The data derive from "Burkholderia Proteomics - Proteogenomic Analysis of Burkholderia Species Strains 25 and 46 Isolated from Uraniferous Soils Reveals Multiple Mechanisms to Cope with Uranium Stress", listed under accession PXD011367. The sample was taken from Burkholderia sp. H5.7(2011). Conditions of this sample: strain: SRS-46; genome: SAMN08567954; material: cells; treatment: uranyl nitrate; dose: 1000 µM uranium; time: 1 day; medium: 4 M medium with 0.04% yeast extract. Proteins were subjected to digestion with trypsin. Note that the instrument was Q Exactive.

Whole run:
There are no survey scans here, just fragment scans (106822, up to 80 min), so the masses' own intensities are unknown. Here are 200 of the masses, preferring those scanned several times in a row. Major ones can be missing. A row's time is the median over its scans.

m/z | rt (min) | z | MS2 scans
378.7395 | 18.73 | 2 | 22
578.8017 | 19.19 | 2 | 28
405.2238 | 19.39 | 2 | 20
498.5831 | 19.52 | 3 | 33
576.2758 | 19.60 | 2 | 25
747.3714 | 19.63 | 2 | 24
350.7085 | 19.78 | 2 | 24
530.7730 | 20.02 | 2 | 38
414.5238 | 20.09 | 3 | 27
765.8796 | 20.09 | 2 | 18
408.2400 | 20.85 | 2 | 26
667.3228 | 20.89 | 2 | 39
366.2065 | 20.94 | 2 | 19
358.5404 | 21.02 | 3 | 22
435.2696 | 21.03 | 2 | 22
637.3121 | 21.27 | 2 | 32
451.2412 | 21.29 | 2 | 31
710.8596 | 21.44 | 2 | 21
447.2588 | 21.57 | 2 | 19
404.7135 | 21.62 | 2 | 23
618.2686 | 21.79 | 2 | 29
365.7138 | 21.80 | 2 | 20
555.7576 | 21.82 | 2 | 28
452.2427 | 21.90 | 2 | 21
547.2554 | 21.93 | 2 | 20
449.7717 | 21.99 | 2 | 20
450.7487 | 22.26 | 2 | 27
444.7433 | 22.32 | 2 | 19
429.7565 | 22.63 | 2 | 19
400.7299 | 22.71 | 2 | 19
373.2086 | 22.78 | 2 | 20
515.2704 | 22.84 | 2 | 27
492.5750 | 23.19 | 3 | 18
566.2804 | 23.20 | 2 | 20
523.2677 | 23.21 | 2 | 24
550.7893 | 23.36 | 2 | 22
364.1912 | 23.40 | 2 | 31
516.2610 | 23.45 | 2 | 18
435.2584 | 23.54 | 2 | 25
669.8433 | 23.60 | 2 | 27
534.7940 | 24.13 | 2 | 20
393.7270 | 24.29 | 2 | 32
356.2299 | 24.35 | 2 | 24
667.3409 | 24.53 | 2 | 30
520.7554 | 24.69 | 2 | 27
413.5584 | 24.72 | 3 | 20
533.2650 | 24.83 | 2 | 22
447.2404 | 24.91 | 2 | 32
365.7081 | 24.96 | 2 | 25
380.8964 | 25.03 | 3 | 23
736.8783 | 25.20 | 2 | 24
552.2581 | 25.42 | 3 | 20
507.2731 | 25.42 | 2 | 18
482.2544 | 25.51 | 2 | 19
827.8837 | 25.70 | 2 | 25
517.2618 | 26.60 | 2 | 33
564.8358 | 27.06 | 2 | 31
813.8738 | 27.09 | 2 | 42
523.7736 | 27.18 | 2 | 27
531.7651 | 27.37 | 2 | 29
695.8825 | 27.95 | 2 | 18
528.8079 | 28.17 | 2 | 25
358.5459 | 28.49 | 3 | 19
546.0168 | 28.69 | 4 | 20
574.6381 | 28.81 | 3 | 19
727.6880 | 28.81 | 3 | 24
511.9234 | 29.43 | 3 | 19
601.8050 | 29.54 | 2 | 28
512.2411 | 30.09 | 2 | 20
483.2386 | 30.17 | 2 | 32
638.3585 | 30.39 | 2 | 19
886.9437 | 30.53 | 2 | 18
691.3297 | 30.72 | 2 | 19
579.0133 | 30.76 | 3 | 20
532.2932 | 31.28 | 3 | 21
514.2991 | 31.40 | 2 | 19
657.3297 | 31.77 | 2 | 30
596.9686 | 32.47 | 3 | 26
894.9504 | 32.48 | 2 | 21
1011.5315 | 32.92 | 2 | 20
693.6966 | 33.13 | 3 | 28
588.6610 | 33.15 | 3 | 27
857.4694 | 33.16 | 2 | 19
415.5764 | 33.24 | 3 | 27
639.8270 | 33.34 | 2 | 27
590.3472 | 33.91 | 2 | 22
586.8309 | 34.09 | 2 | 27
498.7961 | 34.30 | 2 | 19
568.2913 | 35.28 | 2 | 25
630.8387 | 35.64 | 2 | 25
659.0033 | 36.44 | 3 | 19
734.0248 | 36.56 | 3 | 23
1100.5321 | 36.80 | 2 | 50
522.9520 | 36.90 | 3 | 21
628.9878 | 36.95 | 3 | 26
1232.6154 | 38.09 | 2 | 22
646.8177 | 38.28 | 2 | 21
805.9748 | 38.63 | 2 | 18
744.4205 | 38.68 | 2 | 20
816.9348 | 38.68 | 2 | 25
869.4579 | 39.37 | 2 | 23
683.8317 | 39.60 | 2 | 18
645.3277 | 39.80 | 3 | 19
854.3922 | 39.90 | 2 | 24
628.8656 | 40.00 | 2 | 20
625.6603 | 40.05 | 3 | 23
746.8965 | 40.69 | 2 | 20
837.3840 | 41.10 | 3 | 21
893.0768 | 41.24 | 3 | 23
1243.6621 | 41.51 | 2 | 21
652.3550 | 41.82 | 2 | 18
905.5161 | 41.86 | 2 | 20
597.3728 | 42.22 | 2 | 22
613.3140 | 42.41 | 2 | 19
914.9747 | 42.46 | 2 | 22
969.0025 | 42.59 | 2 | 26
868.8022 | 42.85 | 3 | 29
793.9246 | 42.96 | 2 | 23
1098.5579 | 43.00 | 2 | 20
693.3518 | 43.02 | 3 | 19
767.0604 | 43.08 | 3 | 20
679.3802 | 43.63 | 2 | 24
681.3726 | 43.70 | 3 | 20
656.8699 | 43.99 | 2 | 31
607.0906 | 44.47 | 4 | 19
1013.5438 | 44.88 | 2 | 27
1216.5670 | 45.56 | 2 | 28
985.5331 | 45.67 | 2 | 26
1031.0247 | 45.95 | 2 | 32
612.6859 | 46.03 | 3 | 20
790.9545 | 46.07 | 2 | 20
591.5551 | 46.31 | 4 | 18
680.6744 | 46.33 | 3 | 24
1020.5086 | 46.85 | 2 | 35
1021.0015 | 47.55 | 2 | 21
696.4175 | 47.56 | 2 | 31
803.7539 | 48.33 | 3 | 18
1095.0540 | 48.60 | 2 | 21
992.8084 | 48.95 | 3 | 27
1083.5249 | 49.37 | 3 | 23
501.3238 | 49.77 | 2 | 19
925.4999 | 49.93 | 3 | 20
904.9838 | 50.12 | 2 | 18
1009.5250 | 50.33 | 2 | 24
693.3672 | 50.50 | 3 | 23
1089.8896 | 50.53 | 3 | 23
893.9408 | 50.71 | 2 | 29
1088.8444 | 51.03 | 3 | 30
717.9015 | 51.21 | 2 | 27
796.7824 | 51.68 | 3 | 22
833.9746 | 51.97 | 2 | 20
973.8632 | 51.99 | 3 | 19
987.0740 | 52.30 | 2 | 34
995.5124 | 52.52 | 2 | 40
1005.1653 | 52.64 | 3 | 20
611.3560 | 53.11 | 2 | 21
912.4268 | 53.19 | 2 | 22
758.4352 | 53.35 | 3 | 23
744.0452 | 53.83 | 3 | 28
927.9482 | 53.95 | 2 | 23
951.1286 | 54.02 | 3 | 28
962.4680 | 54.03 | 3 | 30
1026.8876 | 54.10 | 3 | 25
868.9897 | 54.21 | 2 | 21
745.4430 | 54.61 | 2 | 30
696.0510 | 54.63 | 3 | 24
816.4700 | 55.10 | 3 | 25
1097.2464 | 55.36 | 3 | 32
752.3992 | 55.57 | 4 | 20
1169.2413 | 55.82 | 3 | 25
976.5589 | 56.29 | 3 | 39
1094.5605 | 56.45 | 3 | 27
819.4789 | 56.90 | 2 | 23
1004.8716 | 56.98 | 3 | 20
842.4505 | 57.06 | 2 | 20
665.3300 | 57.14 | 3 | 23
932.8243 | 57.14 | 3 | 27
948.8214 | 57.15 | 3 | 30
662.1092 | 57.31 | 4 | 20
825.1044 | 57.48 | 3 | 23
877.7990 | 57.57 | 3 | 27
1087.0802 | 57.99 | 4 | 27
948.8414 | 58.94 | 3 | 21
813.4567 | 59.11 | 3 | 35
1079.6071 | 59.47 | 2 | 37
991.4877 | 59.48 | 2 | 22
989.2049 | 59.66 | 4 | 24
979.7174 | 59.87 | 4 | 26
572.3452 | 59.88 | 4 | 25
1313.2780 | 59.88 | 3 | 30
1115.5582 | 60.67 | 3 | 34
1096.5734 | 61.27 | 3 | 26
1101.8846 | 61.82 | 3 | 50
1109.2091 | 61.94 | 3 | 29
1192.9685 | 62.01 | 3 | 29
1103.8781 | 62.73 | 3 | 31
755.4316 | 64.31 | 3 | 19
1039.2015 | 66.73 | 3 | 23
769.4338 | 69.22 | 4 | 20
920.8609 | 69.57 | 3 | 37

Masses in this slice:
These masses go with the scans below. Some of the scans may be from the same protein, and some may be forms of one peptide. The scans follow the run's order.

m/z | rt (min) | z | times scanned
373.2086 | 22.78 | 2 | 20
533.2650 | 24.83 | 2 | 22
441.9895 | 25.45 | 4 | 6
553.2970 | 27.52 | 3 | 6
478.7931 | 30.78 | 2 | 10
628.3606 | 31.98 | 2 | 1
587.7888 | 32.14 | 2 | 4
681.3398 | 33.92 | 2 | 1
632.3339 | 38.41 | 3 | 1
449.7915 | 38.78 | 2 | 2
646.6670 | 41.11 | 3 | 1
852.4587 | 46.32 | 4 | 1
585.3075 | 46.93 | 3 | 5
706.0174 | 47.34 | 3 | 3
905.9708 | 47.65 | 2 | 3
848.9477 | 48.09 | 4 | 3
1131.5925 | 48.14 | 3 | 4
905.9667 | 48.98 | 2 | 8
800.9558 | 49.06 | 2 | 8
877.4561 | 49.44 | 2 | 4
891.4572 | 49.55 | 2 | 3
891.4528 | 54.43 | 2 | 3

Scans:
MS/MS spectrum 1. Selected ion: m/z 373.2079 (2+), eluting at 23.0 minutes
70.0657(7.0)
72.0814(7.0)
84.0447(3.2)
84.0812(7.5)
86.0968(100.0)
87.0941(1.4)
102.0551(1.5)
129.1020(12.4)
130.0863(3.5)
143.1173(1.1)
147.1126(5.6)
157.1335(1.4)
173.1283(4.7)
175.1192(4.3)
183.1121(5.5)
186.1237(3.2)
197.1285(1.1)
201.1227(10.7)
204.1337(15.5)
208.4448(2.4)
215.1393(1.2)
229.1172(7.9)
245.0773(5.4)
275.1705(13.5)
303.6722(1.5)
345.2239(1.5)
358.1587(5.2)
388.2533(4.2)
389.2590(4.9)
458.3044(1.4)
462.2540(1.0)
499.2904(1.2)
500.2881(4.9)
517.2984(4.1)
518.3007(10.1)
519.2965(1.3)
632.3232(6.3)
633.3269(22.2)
Leading candidate: no peptide assigned

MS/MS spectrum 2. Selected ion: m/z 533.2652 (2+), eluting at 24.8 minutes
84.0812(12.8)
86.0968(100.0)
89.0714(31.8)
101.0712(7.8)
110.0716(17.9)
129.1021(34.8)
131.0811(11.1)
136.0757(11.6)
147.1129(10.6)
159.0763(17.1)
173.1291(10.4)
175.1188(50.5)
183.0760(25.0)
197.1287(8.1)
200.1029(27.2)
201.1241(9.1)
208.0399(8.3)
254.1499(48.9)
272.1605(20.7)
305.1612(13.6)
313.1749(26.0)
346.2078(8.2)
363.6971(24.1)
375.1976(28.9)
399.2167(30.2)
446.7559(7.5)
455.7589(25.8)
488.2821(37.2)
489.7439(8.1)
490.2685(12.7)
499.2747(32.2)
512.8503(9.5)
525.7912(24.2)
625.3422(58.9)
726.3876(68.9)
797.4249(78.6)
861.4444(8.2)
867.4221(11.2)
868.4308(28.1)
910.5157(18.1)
Leading candidate: no peptide assigned

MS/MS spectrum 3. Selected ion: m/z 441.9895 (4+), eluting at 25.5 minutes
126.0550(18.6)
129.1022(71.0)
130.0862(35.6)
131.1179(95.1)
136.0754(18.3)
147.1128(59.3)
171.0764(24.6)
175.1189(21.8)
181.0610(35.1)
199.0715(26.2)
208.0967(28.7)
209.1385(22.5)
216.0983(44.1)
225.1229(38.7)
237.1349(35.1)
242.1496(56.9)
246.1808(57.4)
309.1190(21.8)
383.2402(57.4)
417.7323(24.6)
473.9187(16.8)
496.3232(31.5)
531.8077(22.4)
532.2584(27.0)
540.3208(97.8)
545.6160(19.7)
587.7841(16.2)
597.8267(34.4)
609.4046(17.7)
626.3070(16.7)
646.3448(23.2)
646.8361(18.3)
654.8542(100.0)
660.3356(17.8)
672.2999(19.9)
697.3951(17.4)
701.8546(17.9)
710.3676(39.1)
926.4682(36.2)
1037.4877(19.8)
Leading candidate: unknown

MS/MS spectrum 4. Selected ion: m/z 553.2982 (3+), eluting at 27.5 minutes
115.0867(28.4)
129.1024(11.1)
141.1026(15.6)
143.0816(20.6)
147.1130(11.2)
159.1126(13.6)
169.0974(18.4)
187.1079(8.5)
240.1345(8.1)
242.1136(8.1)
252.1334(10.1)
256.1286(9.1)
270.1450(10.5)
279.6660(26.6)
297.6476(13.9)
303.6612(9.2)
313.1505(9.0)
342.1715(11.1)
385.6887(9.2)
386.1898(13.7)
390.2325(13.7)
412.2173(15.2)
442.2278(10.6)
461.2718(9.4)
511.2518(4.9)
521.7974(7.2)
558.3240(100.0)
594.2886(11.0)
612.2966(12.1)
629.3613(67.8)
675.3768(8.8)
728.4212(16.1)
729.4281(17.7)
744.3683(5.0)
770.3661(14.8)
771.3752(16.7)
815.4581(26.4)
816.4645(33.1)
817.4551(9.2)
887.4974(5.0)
Leading candidate: AAPATTASTASVAPASGVK, 0.99
Interpreted peaks:
y_1+	147.1130
y_4+	390.2325
y_5+	461.2718
y_6+	558.3240
y_6++	279.6660
y_7+	629.3613
y_8+	728.4212
y_9+	815.4581
b_2+	143.0816
b_3+	240.1345
b_5+	412.2173
y_1-H2O+	129.1024
y_4-NH3++	187.1079
a_2+	115.0867
int(AP-CO)	141.1026
int(AP)	169.0974
int(PAT-H2O)	252.1334
int(PAS)	256.1286
int(PAT)	270.1450
int(PASG)	313.1505
int(PATTA)	442.2278

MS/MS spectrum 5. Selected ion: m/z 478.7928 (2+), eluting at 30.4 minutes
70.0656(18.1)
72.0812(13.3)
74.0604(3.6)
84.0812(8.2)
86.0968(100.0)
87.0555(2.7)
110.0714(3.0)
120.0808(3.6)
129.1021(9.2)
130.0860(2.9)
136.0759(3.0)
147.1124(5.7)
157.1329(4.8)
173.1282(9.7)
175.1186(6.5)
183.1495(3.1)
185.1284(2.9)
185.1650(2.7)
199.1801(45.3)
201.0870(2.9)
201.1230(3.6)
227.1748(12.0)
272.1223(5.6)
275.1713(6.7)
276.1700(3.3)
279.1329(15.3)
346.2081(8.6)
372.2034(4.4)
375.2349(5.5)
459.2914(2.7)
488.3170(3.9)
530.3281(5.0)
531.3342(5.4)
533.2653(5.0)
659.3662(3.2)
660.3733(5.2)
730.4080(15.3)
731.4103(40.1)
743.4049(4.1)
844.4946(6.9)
Leading candidate: LIAELLER, 0.60
Interpreted peaks:
y_1+	175.1186
y_4+	530.3281
y_5+	659.3662
y_6+	730.4080
b_2+	227.1748
a_2+	199.1801
int(IA-CO)	157.1329
int(IA)	185.1284
int(AE)	201.0870
Imm-L/I	86.0968

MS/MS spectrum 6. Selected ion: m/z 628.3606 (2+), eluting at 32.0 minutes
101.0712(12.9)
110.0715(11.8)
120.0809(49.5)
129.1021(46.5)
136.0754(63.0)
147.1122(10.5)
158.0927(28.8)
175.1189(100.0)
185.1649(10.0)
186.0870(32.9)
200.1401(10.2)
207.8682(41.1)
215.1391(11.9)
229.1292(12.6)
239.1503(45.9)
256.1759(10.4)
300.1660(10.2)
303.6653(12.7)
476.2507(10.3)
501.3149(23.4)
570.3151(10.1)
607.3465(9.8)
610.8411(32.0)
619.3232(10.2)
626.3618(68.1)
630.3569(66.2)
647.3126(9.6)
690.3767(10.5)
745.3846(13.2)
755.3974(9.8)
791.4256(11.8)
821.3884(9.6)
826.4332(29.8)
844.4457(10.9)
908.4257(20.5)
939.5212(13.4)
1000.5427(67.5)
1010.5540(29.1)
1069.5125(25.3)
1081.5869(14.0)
Leading candidate: VRGVVDEALAAR, 0.99
Interpreted peaks:
y_1+	175.1189
y_5+	501.3149
y_6+	630.3569
y_7+	745.3846
y_8+	844.4457
y_10+	1000.5427
b_2+	256.1759
b_6+	626.3618
b_7+	755.3974
b_8+	826.4332
b_9+	939.5212
b_10+	1010.5540
b_11+	1081.5869
y_1-NH3+	158.0927
y_2-NH3+	229.1292
y_3-NH3+	300.1660
y_11-NH3++	570.3151
b_2-NH3+	239.1503

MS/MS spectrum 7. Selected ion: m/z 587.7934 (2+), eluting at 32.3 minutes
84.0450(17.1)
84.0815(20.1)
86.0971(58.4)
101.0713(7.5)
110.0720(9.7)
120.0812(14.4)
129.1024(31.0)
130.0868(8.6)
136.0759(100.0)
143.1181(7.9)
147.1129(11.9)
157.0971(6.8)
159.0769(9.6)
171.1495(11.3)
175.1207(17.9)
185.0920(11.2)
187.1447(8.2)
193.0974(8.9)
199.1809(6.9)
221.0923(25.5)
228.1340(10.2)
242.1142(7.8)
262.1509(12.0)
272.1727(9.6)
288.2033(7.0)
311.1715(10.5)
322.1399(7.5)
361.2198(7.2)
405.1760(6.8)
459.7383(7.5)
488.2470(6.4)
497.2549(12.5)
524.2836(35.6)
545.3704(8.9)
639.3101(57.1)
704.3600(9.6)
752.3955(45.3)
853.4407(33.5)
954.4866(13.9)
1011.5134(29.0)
Leading candidate: YGTTLDYVSR, 0.99
Interpreted peaks:
y_1+	175.1207
y_2+	262.1509
y_3+	361.2198
y_4+	524.2836
y_5+	639.3101
y_6+	752.3955
y_7+	853.4407
y_8+	954.4866
y_9+	1011.5134
b_2+	221.0923
b_3+	322.1399
y_9-H2O++	497.2549
b_4-H2O+	405.1760
a_2+	193.0974
int(GT)	159.0769
Imm-L/I	86.0971
Imm-Y	136.0759

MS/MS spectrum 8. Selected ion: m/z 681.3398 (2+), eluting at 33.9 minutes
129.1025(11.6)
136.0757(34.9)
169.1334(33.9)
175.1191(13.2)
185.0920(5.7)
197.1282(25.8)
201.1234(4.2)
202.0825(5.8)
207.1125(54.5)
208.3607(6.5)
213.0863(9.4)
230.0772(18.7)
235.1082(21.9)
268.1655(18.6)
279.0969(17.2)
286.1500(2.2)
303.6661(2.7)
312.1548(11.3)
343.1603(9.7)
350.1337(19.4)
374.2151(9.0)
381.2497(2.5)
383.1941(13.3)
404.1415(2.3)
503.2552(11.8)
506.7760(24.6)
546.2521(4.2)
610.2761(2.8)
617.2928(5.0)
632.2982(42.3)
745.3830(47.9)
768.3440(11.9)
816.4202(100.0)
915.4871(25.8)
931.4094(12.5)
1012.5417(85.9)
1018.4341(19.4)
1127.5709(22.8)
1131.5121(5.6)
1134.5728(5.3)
Leading candidate: AYDPVAVDEARR, 0.90
Interpreted peaks:
y_1+	175.1191
y_6+	745.3830
y_7+	816.4202
y_8+	915.4871
y_9+	1012.5417
y_9++	506.7760
y_10+	1127.5709
b_2+	235.1082
b_3+	350.1337
b_5+	546.2521
b_6+	617.2928
a_2+	207.1125
int(PV-CO)	169.1334
int(DP-CO)	185.0920
int(PV)	197.1282
int(DP)	213.0863
int(PVA)	268.1655
int(YD)	279.0969
int(DPV)	312.1548
Imm-Y	136.0757

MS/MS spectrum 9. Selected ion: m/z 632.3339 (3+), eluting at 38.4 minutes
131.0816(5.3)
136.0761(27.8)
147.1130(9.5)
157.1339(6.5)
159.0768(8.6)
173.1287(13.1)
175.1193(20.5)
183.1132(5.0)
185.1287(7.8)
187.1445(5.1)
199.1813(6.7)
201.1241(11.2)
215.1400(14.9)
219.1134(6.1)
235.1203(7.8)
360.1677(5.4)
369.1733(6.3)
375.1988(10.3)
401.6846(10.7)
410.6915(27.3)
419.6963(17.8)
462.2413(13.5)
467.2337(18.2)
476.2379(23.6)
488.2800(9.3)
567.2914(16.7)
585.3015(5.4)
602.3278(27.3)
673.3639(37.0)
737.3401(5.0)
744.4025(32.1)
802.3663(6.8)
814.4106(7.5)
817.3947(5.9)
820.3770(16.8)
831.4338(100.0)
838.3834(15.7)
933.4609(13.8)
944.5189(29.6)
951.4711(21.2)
Leading candidate: PHTHYTTLISAANLAER, 0.99
Interpreted peaks:
y_1+	175.1193
y_3+	375.1988
y_4+	488.2800
y_5+	602.3278
y_6+	673.3639
y_7+	744.4025
y_8+	831.4338
y_9+	944.5189
b_2+	235.1203
b_6+	737.3401
b_6++	369.1733
b_7+	838.3834
b_7++	419.6963
b_8+	951.4711
b_8++	476.2379
y_5-NH3+	585.3015
y_8-NH3+	814.4106
b_6-H2O++	360.1677
b_7-H2O+	820.3770
b_7-H2O++	410.6915
b_8-H2O+	933.4609
b_8-H2O++	467.2337
b_10-H2O++	567.2914
int(SA-CO)	131.0816
int(LA-CO)	157.1339
int(SA)	159.0768
int(IS-CO)	173.1287
int(IS-H2O)	183.1132
int(LA)	185.1287
int(TL-CO)	187.1445
int(IS)	201.1241
int(TL)	215.1400
Imm-Y	136.0761

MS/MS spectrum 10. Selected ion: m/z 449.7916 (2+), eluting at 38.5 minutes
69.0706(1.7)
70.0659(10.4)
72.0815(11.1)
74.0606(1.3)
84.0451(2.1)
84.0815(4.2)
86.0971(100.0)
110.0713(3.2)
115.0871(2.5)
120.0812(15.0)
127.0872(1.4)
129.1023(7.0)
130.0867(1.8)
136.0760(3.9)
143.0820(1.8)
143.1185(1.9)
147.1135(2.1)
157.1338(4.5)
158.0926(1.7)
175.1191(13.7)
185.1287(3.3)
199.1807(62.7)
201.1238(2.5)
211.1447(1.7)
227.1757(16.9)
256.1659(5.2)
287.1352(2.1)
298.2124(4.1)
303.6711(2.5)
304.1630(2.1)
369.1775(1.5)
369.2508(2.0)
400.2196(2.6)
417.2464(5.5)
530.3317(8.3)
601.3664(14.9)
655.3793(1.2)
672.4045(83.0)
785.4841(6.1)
Leading candidate: LIAALLER, 0.90
Interpreted peaks:
y_1+	175.1191
y_2+	304.1630
y_3+	417.2464
y_4+	530.3317
y_5+	601.3664
y_6+	672.4045
y_7+	785.4841
b_2+	227.1757
b_3+	298.2124
b_4+	369.2508
y_1-NH3+	158.0926
y_2-NH3+	287.1352
y_3-NH3+	400.2196
y_6-NH3+	655.3793
a_2+	199.1807
int(AA-CO)	115.0871
int(AA)	143.0820
int(IA-CO)	157.1338
int(IA)	185.1287
int(IAA)	256.1659
Imm-E-H2O	84.0451
Imm-L/I	86.0971

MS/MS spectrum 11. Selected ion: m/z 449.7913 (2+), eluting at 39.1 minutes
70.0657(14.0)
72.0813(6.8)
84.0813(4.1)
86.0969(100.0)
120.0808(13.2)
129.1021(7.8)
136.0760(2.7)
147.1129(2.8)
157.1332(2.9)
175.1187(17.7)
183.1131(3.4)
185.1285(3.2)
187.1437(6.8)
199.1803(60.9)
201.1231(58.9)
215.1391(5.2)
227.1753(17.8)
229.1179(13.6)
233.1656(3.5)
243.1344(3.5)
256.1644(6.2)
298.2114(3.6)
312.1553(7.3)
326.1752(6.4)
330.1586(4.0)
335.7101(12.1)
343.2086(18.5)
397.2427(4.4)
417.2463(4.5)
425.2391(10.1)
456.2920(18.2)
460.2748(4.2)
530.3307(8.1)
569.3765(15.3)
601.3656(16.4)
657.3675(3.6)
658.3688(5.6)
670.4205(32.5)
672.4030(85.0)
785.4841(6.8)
Same precursor as scan 10. The peaks in common include scan 10's b_2+, b_3+, y_1+, y_3+, y_4+, y_5+, y_6+ and y_7+.
Leading candidate: LIAALLER, 0.90
Interpreted peaks:
y_1+	175.1187
y_3+	417.2463
y_4+	530.3307
y_5+	601.3656
y_6+	672.4030
y_7+	785.4841
b_2+	227.1753
b_3+	298.2114
a_2+	199.1803
int(IA-CO)	157.1332
int(IA)	185.1285
int(LE-CO)	215.1391
int(LE)	243.1344
int(IAA)	256.1644
Imm-L/I	86.0969

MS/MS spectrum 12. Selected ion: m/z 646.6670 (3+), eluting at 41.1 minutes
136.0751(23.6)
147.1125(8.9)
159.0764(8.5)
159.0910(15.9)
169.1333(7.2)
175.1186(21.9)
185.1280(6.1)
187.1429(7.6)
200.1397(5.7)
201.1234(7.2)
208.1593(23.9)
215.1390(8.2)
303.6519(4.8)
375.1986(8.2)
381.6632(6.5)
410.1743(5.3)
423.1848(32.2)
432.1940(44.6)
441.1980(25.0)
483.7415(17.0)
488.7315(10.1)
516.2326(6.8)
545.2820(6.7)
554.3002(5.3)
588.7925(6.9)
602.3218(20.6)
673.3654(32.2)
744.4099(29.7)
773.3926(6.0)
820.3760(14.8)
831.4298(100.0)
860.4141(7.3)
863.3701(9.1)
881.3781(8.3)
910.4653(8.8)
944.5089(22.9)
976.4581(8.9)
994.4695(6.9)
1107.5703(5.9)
Compared with scan 9, this peptide measures about 43.00 Da heavier. The peaks in common include scan 9's y_1+, y_3+, y_5+, y_6+, y_7+, y_8+ and y_9+. Moved by the same mass, divided by the ion's charge: scan 9's b_7+ to 881.3781, b_7++ to 441.1980, b_8+ to 994.4695.
Leading candidate: (carb)-PHTHYTTLISAANLAER, 0.85
Interpreted peaks:
y_1+	175.1186
y_3+	375.1986
y_5+	602.3218
y_6+	673.3654
y_7+	744.4099
y_8+	831.4298
y_9+	944.5089
b_4+	516.2326
b_7+	881.3781
b_7++	441.1980
b_8+	994.4695
b_9+	1107.5703
b_6-H2O++	381.6632
b_7-H2O+	863.3701
b_7-H2O++	432.1940
b_8-H2O+	976.4581
b_8-H2O++	488.7315
b_9-H2O++	545.2820
b_10-H2O++	588.7925
b_14-H2O++	773.3926
int(SA)	159.0764
int(LA)	185.1280
int(TL-CO)	187.1429
int(IS)	201.1234
int(TL)	215.1390
Imm-Y	136.0751

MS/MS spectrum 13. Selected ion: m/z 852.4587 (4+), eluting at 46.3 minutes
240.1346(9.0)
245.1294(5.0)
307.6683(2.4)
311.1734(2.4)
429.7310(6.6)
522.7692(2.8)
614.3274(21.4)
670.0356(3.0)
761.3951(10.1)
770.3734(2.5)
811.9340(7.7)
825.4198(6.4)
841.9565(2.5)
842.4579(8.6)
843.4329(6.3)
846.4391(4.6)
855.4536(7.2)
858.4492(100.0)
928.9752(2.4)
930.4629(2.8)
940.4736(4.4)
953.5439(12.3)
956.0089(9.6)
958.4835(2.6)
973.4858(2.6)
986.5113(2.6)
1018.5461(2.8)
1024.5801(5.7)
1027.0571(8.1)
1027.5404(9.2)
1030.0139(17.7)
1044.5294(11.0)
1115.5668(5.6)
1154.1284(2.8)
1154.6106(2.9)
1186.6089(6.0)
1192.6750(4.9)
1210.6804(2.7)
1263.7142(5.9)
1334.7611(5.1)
Leading candidate: AAPATTASTASVAPASGVK(me)TALNPAAAWPFPTGSRP, 0.35
Interpreted peaks:
y_6+	614.3274
y_6++	307.6683
y_7+	761.3951
y_8+	858.4492
y_8++	429.7310
y_9+	1044.5294
y_9++	522.7692
y_10+	1115.5668
y_11+	1186.6089
y_23++	1154.1284
y_26+++	855.4536
b_3+	240.1346
b_4+	311.1734
b_10+	843.4329
b_11+	930.4629
b_23++	1027.0571
b_10-H2O+	825.4198
b_23-NH3++	1018.5461
int(PF)	245.1294

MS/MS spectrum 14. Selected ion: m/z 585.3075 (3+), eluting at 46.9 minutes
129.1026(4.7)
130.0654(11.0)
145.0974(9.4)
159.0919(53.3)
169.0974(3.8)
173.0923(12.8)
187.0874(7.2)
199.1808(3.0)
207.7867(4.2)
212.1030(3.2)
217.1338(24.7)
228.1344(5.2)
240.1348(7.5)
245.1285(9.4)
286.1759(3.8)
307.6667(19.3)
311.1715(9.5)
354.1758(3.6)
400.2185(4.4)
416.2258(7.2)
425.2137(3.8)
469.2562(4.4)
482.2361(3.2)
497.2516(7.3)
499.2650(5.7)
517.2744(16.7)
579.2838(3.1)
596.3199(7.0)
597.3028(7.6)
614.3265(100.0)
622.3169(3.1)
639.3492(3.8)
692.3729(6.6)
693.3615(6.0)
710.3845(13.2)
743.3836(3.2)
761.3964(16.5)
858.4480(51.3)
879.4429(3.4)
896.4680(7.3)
Leading candidate: TALNPAAAWPFPTGSRP, 0.99
Interpreted peaks:
y_4+	416.2258
y_5+	517.2744
y_6+	614.3265
y_6++	307.6667
y_7+	761.3964
y_8+	858.4480
b_2+	173.0923
b_3+	286.1759
b_4+	400.2185
b_7+	639.3492
b_8+	710.3845
b_9+	896.4680
y_5-H2O+	499.2650
y_6-H2O+	596.3199
y_6-NH3+	597.3028
y_7-H2O+	743.3836
b_7-NH3+	622.3169
b_8-H2O+	692.3729
b_8-NH3+	693.3615
b_9-NH3+	879.4429
a_2+	145.0974
int(PA)	169.0974
int(NP)	212.1030
int(PF-CO)	217.1338
int(LN)	228.1344
int(PAA)	240.1348
int(PF)	245.1285
int(PAAA)	311.1715
int(NPAA)	354.1758
int(PAAAW)	497.2516
Imm-W	159.0919

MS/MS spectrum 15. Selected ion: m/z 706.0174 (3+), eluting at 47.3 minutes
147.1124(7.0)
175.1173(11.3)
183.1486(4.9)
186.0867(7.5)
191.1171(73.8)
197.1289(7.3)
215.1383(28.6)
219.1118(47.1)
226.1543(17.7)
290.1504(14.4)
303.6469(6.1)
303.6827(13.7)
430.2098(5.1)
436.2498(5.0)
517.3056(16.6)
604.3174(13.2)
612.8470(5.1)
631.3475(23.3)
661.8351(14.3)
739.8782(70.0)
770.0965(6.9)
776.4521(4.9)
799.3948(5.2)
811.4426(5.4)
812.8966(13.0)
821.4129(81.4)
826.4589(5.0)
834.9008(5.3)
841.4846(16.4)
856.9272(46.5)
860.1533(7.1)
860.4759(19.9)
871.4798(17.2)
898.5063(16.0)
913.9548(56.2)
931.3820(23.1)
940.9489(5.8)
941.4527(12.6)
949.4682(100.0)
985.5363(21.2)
Leading candidate: unidentified

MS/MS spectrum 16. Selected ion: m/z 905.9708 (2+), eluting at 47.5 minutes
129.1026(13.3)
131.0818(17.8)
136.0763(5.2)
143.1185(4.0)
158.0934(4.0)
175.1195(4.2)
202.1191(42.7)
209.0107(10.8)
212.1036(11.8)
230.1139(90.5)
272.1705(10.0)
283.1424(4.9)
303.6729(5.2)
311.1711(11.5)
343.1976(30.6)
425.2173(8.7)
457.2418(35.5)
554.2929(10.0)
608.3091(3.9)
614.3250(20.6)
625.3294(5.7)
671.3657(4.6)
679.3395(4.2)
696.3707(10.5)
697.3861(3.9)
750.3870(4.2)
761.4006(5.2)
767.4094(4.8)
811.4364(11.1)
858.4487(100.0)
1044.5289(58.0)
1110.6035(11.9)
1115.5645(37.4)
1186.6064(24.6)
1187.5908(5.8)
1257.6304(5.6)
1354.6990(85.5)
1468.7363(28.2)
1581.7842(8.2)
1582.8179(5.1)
Against scan 14, the neutral mass is about 57.03 Da heavier. The peaks in common include scan 14's y_6+, y_7+ and y_8+. Moved by the same mass: that scan's b_2+ to 230.1139, b_3+ to 343.1976, b_4+ to 457.2418, b_7+ to 696.3707, b_8+ to 767.4094.
Leading candidate: (cam)-TALNPAAAWPFPTGSRP, 0.65
Interpreted peaks:
y_2+	272.1705
y_6+	614.3250
y_7+	761.4006
y_8+	858.4487
y_9+	1044.5289
y_10+	1115.5645
y_11+	1186.6064
y_12+	1257.6304
y_13+	1354.6990
y_14+	1468.7363
b_2+	230.1139
b_3+	343.1976
b_4+	457.2418
b_5+	554.2929
b_6+	625.3294
b_7+	696.3707
b_8+	767.4094
b_2-H2O+	212.1036
b_6-NH3+	608.3091
b_7-NH3+	679.3395
b_8-NH3+	750.3870
a_1+	131.0818
a_2+	202.1191
int(NPA)	283.1424
int(PAAA)	311.1711

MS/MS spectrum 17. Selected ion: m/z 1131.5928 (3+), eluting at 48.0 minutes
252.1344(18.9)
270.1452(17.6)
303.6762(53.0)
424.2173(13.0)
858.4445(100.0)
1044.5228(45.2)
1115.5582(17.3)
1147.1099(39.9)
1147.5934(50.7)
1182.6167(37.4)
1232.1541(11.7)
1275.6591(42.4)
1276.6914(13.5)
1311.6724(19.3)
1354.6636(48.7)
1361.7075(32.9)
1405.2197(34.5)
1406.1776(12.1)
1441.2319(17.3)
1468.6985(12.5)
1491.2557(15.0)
Leading candidate: AAPATTASTASVAPASGVKTALNPAAAWPFPTGSRP, 0.90
Interpreted peaks:
y_8+	858.4445
y_9+	1044.5228
y_10+	1115.5582
y_13+	1354.6636
y_14+	1468.6985
y_23++	1147.1099
y_24++	1182.6167
y_25++	1232.1541
y_26++	1275.6591
y_28++	1361.7075
y_29++	1405.2197
y_31++	1491.2557

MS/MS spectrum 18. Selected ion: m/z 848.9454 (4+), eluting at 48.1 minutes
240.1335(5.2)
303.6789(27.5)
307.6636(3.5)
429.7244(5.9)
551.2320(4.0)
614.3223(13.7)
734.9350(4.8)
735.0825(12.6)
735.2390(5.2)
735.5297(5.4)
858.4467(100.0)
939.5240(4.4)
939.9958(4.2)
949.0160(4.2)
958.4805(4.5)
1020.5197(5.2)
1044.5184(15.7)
Compared with scan 14, this peptide measures about 1638.85 Da heavier. The peaks in common include that scan's y_6+, y_6++ and y_8+.
Leading candidate: AAPATTASTASVAPASGVKTALNPAAAWPFPTGSRP, 0.60
Interpreted peaks:
y_6+	614.3223
y_6++	307.6636
y_8+	858.4467
y_8++	429.7244
y_9+	1044.5184
b_3+	240.1335

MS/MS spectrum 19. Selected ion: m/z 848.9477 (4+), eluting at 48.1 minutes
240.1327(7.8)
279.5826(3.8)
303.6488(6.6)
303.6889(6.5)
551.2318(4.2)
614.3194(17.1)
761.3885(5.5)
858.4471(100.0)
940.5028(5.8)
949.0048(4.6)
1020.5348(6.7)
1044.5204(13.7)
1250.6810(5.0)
Against scan 14, the neutral mass is about 1638.86 Da heavier. Shared peaks include that scan's y_6+, y_7+ and y_8+.
Leading candidate: AAPATTASTASVAPASGVKTALNPAAAWPFPTGSRP, 0.60
Interpreted peaks:
y_6+	614.3194
y_7+	761.3885
y_8+	858.4471
y_9+	1044.5204
b_3+	240.1327

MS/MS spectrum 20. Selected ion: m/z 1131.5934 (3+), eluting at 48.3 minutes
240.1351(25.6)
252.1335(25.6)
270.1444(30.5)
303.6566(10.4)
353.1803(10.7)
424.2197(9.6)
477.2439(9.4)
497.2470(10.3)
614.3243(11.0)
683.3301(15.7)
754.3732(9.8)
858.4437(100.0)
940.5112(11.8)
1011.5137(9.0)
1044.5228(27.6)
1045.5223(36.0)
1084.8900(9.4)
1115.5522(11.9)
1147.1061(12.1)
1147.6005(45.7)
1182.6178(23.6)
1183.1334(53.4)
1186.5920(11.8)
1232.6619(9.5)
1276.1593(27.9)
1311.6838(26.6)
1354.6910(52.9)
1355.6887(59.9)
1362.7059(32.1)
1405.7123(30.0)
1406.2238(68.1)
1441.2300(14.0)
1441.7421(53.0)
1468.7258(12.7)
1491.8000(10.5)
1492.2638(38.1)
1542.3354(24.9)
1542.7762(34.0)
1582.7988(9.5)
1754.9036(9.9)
The same precursor as scan 17 and at about the same time. Recurring here: that scan's y_8+, y_9+, y_10+, y_13+, y_14+, y_23++ and y_24++.
Leading candidate: AAPATTASTASVAPASGVKTALNPAAAWPFPTGSRP, 0.90
Interpreted peaks:
y_6+	614.3243
y_8+	858.4437
y_9+	1044.5228
y_10+	1115.5522
y_11+	1186.5920
y_13+	1354.6910
y_14+	1468.7258
y_23++	1147.1061
y_24++	1182.6178
b_3+	240.1351
b_16+	1355.6887
b_9-H2O+	754.3732
b_12-H2O+	1011.5137
int(PAT-H2O)	252.1335
int(PAT)	270.1444
int(PAAAW)	497.2470
y_9+ iso1	1045.5223

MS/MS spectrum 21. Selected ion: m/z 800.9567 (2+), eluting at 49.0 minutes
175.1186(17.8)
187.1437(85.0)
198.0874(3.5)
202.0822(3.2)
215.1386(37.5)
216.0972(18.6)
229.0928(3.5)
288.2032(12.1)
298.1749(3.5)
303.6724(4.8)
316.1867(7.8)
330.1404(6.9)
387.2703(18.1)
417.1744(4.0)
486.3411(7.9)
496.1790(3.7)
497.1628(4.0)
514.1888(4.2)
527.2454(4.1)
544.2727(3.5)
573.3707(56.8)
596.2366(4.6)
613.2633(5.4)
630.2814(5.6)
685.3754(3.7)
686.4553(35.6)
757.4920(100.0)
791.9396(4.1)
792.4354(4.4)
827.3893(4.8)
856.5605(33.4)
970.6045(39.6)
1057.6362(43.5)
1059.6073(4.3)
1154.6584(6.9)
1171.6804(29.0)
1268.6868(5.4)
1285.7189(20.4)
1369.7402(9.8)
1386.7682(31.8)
Leading candidate: none found

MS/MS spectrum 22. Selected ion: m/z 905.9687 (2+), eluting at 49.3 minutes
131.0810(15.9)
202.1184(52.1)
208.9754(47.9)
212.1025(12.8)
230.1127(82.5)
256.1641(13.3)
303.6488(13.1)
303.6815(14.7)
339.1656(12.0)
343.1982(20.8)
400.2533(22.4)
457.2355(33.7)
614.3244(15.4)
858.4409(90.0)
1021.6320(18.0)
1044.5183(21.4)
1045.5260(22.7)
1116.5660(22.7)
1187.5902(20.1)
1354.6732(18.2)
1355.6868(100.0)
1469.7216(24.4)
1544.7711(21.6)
Leading candidate: (cam)-TALNPAAAWPFPTGSRP, 0.40
Interpreted peaks:
y_6+	614.3244
y_8+	858.4409
y_9+	1044.5183
y_13+	1354.6732
b_2+	230.1127
b_3+	343.1982
b_4+	457.2355
b_2-H2O+	212.1025
a_1+	131.0810
a_2+	202.1184
y_9+ iso1	1045.5260

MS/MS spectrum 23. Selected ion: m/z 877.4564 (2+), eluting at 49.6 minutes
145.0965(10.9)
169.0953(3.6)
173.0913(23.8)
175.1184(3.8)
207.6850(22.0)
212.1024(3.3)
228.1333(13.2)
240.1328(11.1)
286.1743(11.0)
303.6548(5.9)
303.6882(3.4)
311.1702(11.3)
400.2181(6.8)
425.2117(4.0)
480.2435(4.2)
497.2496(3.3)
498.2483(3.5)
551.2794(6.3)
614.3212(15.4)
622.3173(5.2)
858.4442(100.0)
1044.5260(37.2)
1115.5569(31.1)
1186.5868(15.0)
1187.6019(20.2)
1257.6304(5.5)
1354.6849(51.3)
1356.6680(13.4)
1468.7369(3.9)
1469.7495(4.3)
Same neutral mass as scan 14, in a different charge state, but 3 min later. Shared peaks include that scan's b_2+, b_3+, b_4+, y_6+ and y_8+.
Leading candidate: TALNPAAAWPFPTGSRP, 0.99
Interpreted peaks:
y_6+	614.3212
y_8+	858.4442
y_9+	1044.5260
y_10+	1115.5569
y_11+	1186.5868
y_12+	1257.6304
y_13+	1354.6849
y_14+	1468.7369
b_2+	173.0913
b_3+	286.1743
b_4+	400.2181
b_5-NH3+	480.2435
b_6-NH3+	551.2794
b_7-NH3+	622.3173
a_2+	145.0965
int(PA)	169.0953
int(NP)	212.1024
int(LN)	228.1333
int(PAA)	240.1328
int(PAAA)	311.1702
int(PAAAW)	497.2496
y_14+ iso1	1469.7495

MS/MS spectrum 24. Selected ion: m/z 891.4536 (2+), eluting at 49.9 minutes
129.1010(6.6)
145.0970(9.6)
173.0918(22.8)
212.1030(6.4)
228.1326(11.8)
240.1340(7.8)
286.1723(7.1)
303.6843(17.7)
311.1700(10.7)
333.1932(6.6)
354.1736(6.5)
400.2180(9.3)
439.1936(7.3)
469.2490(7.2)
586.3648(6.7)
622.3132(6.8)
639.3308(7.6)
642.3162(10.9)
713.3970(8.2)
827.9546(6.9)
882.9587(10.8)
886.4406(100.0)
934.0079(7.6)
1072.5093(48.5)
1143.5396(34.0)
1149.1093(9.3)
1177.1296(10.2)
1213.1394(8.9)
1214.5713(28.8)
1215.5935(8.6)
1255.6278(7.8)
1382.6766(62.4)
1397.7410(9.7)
Relative to scan 14, the neutral mass is about 27.99 Da heavier. Shared peaks include that scan's b_2+, b_3+ and b_4+. Moved by the same mass: scan 14's y_6+ to 642.3162, y_8+ to 886.4406.
Leading candidate: TALNPAAAWPFPTGS(fo)RP, 0.55; TALNPAAAWPFPT(fo)GSRP, 0.30
The peaks do not settle the modification site.
Interpreted peaks (first sequence):
y_6+	642.3162
y_8+	886.4406
y_9+	1072.5093
y_10+	1143.5396
y_11+	1214.5713
y_13+	1382.6766
b_2+	173.0918
b_3+	286.1723
b_4+	400.2180
b_7+	639.3308
b_7-NH3+	622.3132
a_2+	145.0970
int(NP)	212.1030
int(LN)	228.1326
int(PAA)	240.1340
int(PAAA)	311.1700
int(NPAA)	354.1736

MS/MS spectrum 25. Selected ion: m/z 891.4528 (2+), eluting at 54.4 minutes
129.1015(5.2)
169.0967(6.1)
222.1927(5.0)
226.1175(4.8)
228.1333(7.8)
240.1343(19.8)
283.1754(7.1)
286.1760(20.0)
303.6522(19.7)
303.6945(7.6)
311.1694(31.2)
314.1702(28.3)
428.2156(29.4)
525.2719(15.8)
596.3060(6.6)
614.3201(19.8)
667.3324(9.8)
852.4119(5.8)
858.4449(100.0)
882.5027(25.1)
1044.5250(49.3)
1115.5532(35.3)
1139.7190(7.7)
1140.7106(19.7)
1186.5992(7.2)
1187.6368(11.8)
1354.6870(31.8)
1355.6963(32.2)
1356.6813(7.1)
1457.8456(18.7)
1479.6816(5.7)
Relative to scan 14, this peptide measures about 27.99 Da heavier. Recurring here: scan 14's y_6+ and y_8+. Shifted by that mass: scan 14's b_3+ to 314.1702, b_4+ to 428.2156, b_7+ to 667.3324.
Leading candidate: (fo)-TALNPAAAWPFPTGSRP, 0.80; T(fo)ALNPAAAWPFPTGSRP, 0.10
The peaks do not settle the modification site.
Interpreted peaks (first sequence):
y_6+	614.3201
y_8+	858.4449
y_9+	1044.5250
y_10+	1115.5532
y_11+	1186.5992
y_13+	1354.6870
b_3+	314.1702
b_4+	428.2156
b_5+	525.2719
b_6+	596.3060
b_7+	667.3324
a_3+	286.1760
int(PA)	169.0967
int(LN)	228.1333
int(PAA)	240.1343
int(PAAA)	311.1694
y_13+ iso1	1355.6963

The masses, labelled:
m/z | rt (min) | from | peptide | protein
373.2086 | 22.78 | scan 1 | unknown | -
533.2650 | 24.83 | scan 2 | unknown | -
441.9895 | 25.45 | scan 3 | unknown | -
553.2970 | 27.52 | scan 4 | AAPATTASTASVAPASGVK | hctB
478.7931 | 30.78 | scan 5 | LIAELLER (uncertain) | a variant or close relative of UDP-glucose 6-dehydrogenase (A0AA88Z9E9), if the peptide is right
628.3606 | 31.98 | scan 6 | VRGVVDEALAAR | UDP-glucose 6-dehydrogenase (A0AA88Z9E9)
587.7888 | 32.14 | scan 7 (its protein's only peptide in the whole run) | YGTTLDYVSR | glutathione-specific gamma-glutamylcyclotransferase (A0A8I1AM81) (rests on one peptide)
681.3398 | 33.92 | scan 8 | AYDPVAVDEARR | UDP-glucose 6-dehydrogenase (A0AA88Z9E9)
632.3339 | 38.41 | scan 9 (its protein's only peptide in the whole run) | PHTHYTTLISAANLAER | Sulfurtransferase (A0ABN5D325) (rests on one peptide)
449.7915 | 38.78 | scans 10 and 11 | LIAALLER | UDP-glucose 6-dehydrogenase (A0AA88Z9E9)
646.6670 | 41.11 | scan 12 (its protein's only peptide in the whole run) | (carb)-PHTHYTTLISAANLAER | Sulfurtransferase (A0ABN5D325) (rests on one peptide)
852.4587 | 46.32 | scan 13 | AAPATTASTASVAPASGVK(me)TALNPAAAWPFPTGSRP (only a guess) | hctB, if the peptide is right
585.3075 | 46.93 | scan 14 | TALNPAAAWPFPTGSRP | hctB
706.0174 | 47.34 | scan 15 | unknown | -
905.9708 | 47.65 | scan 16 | (cam)-TALNPAAAWPFPTGSRP (uncertain) | hctB, if the peptide is right
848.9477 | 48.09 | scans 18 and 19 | AAPATTASTASVAPASGVKTALNPAAAWPFPTGSRP (uncertain) | hctB, if the peptide is right
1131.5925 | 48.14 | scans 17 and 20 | AAPATTASTASVAPASGVKTALNPAAAWPFPTGSRP | hctB
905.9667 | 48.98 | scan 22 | (cam)-TALNPAAAWPFPTGSRP (only a guess) | hctB, if the peptide is right
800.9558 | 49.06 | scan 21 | unknown | -
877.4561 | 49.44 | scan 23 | TALNPAAAWPFPTGSRP | hctB
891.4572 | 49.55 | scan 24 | TALNPAAAWPFPTGS(fo)RP (site uncertain) | hctB
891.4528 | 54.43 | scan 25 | (fo)-TALNPAAAWPFPTGSRP (site uncertain) | hctB

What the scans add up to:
- Scans 4, 14, 17, 20, 23, 24 and 25: 3 peptides of Histone H1 (hctB, A0A1Z3YNU5, Burkholderia cepacia). These scans cover residues 187-222 of its 222 residues. Scans 13, 16, 18, 19 and 22 may belong here too.
- Scans 6, 8, 10 and 11: 3 peptides of UDP-glucose 6-dehydrogenase (DM43_2871, A0AA88Z9E9, Burkholderia cepacia). These scans cover residues 130-141, 349-356 and 362-373 of its 466 residues. Scan 5 may belong here too.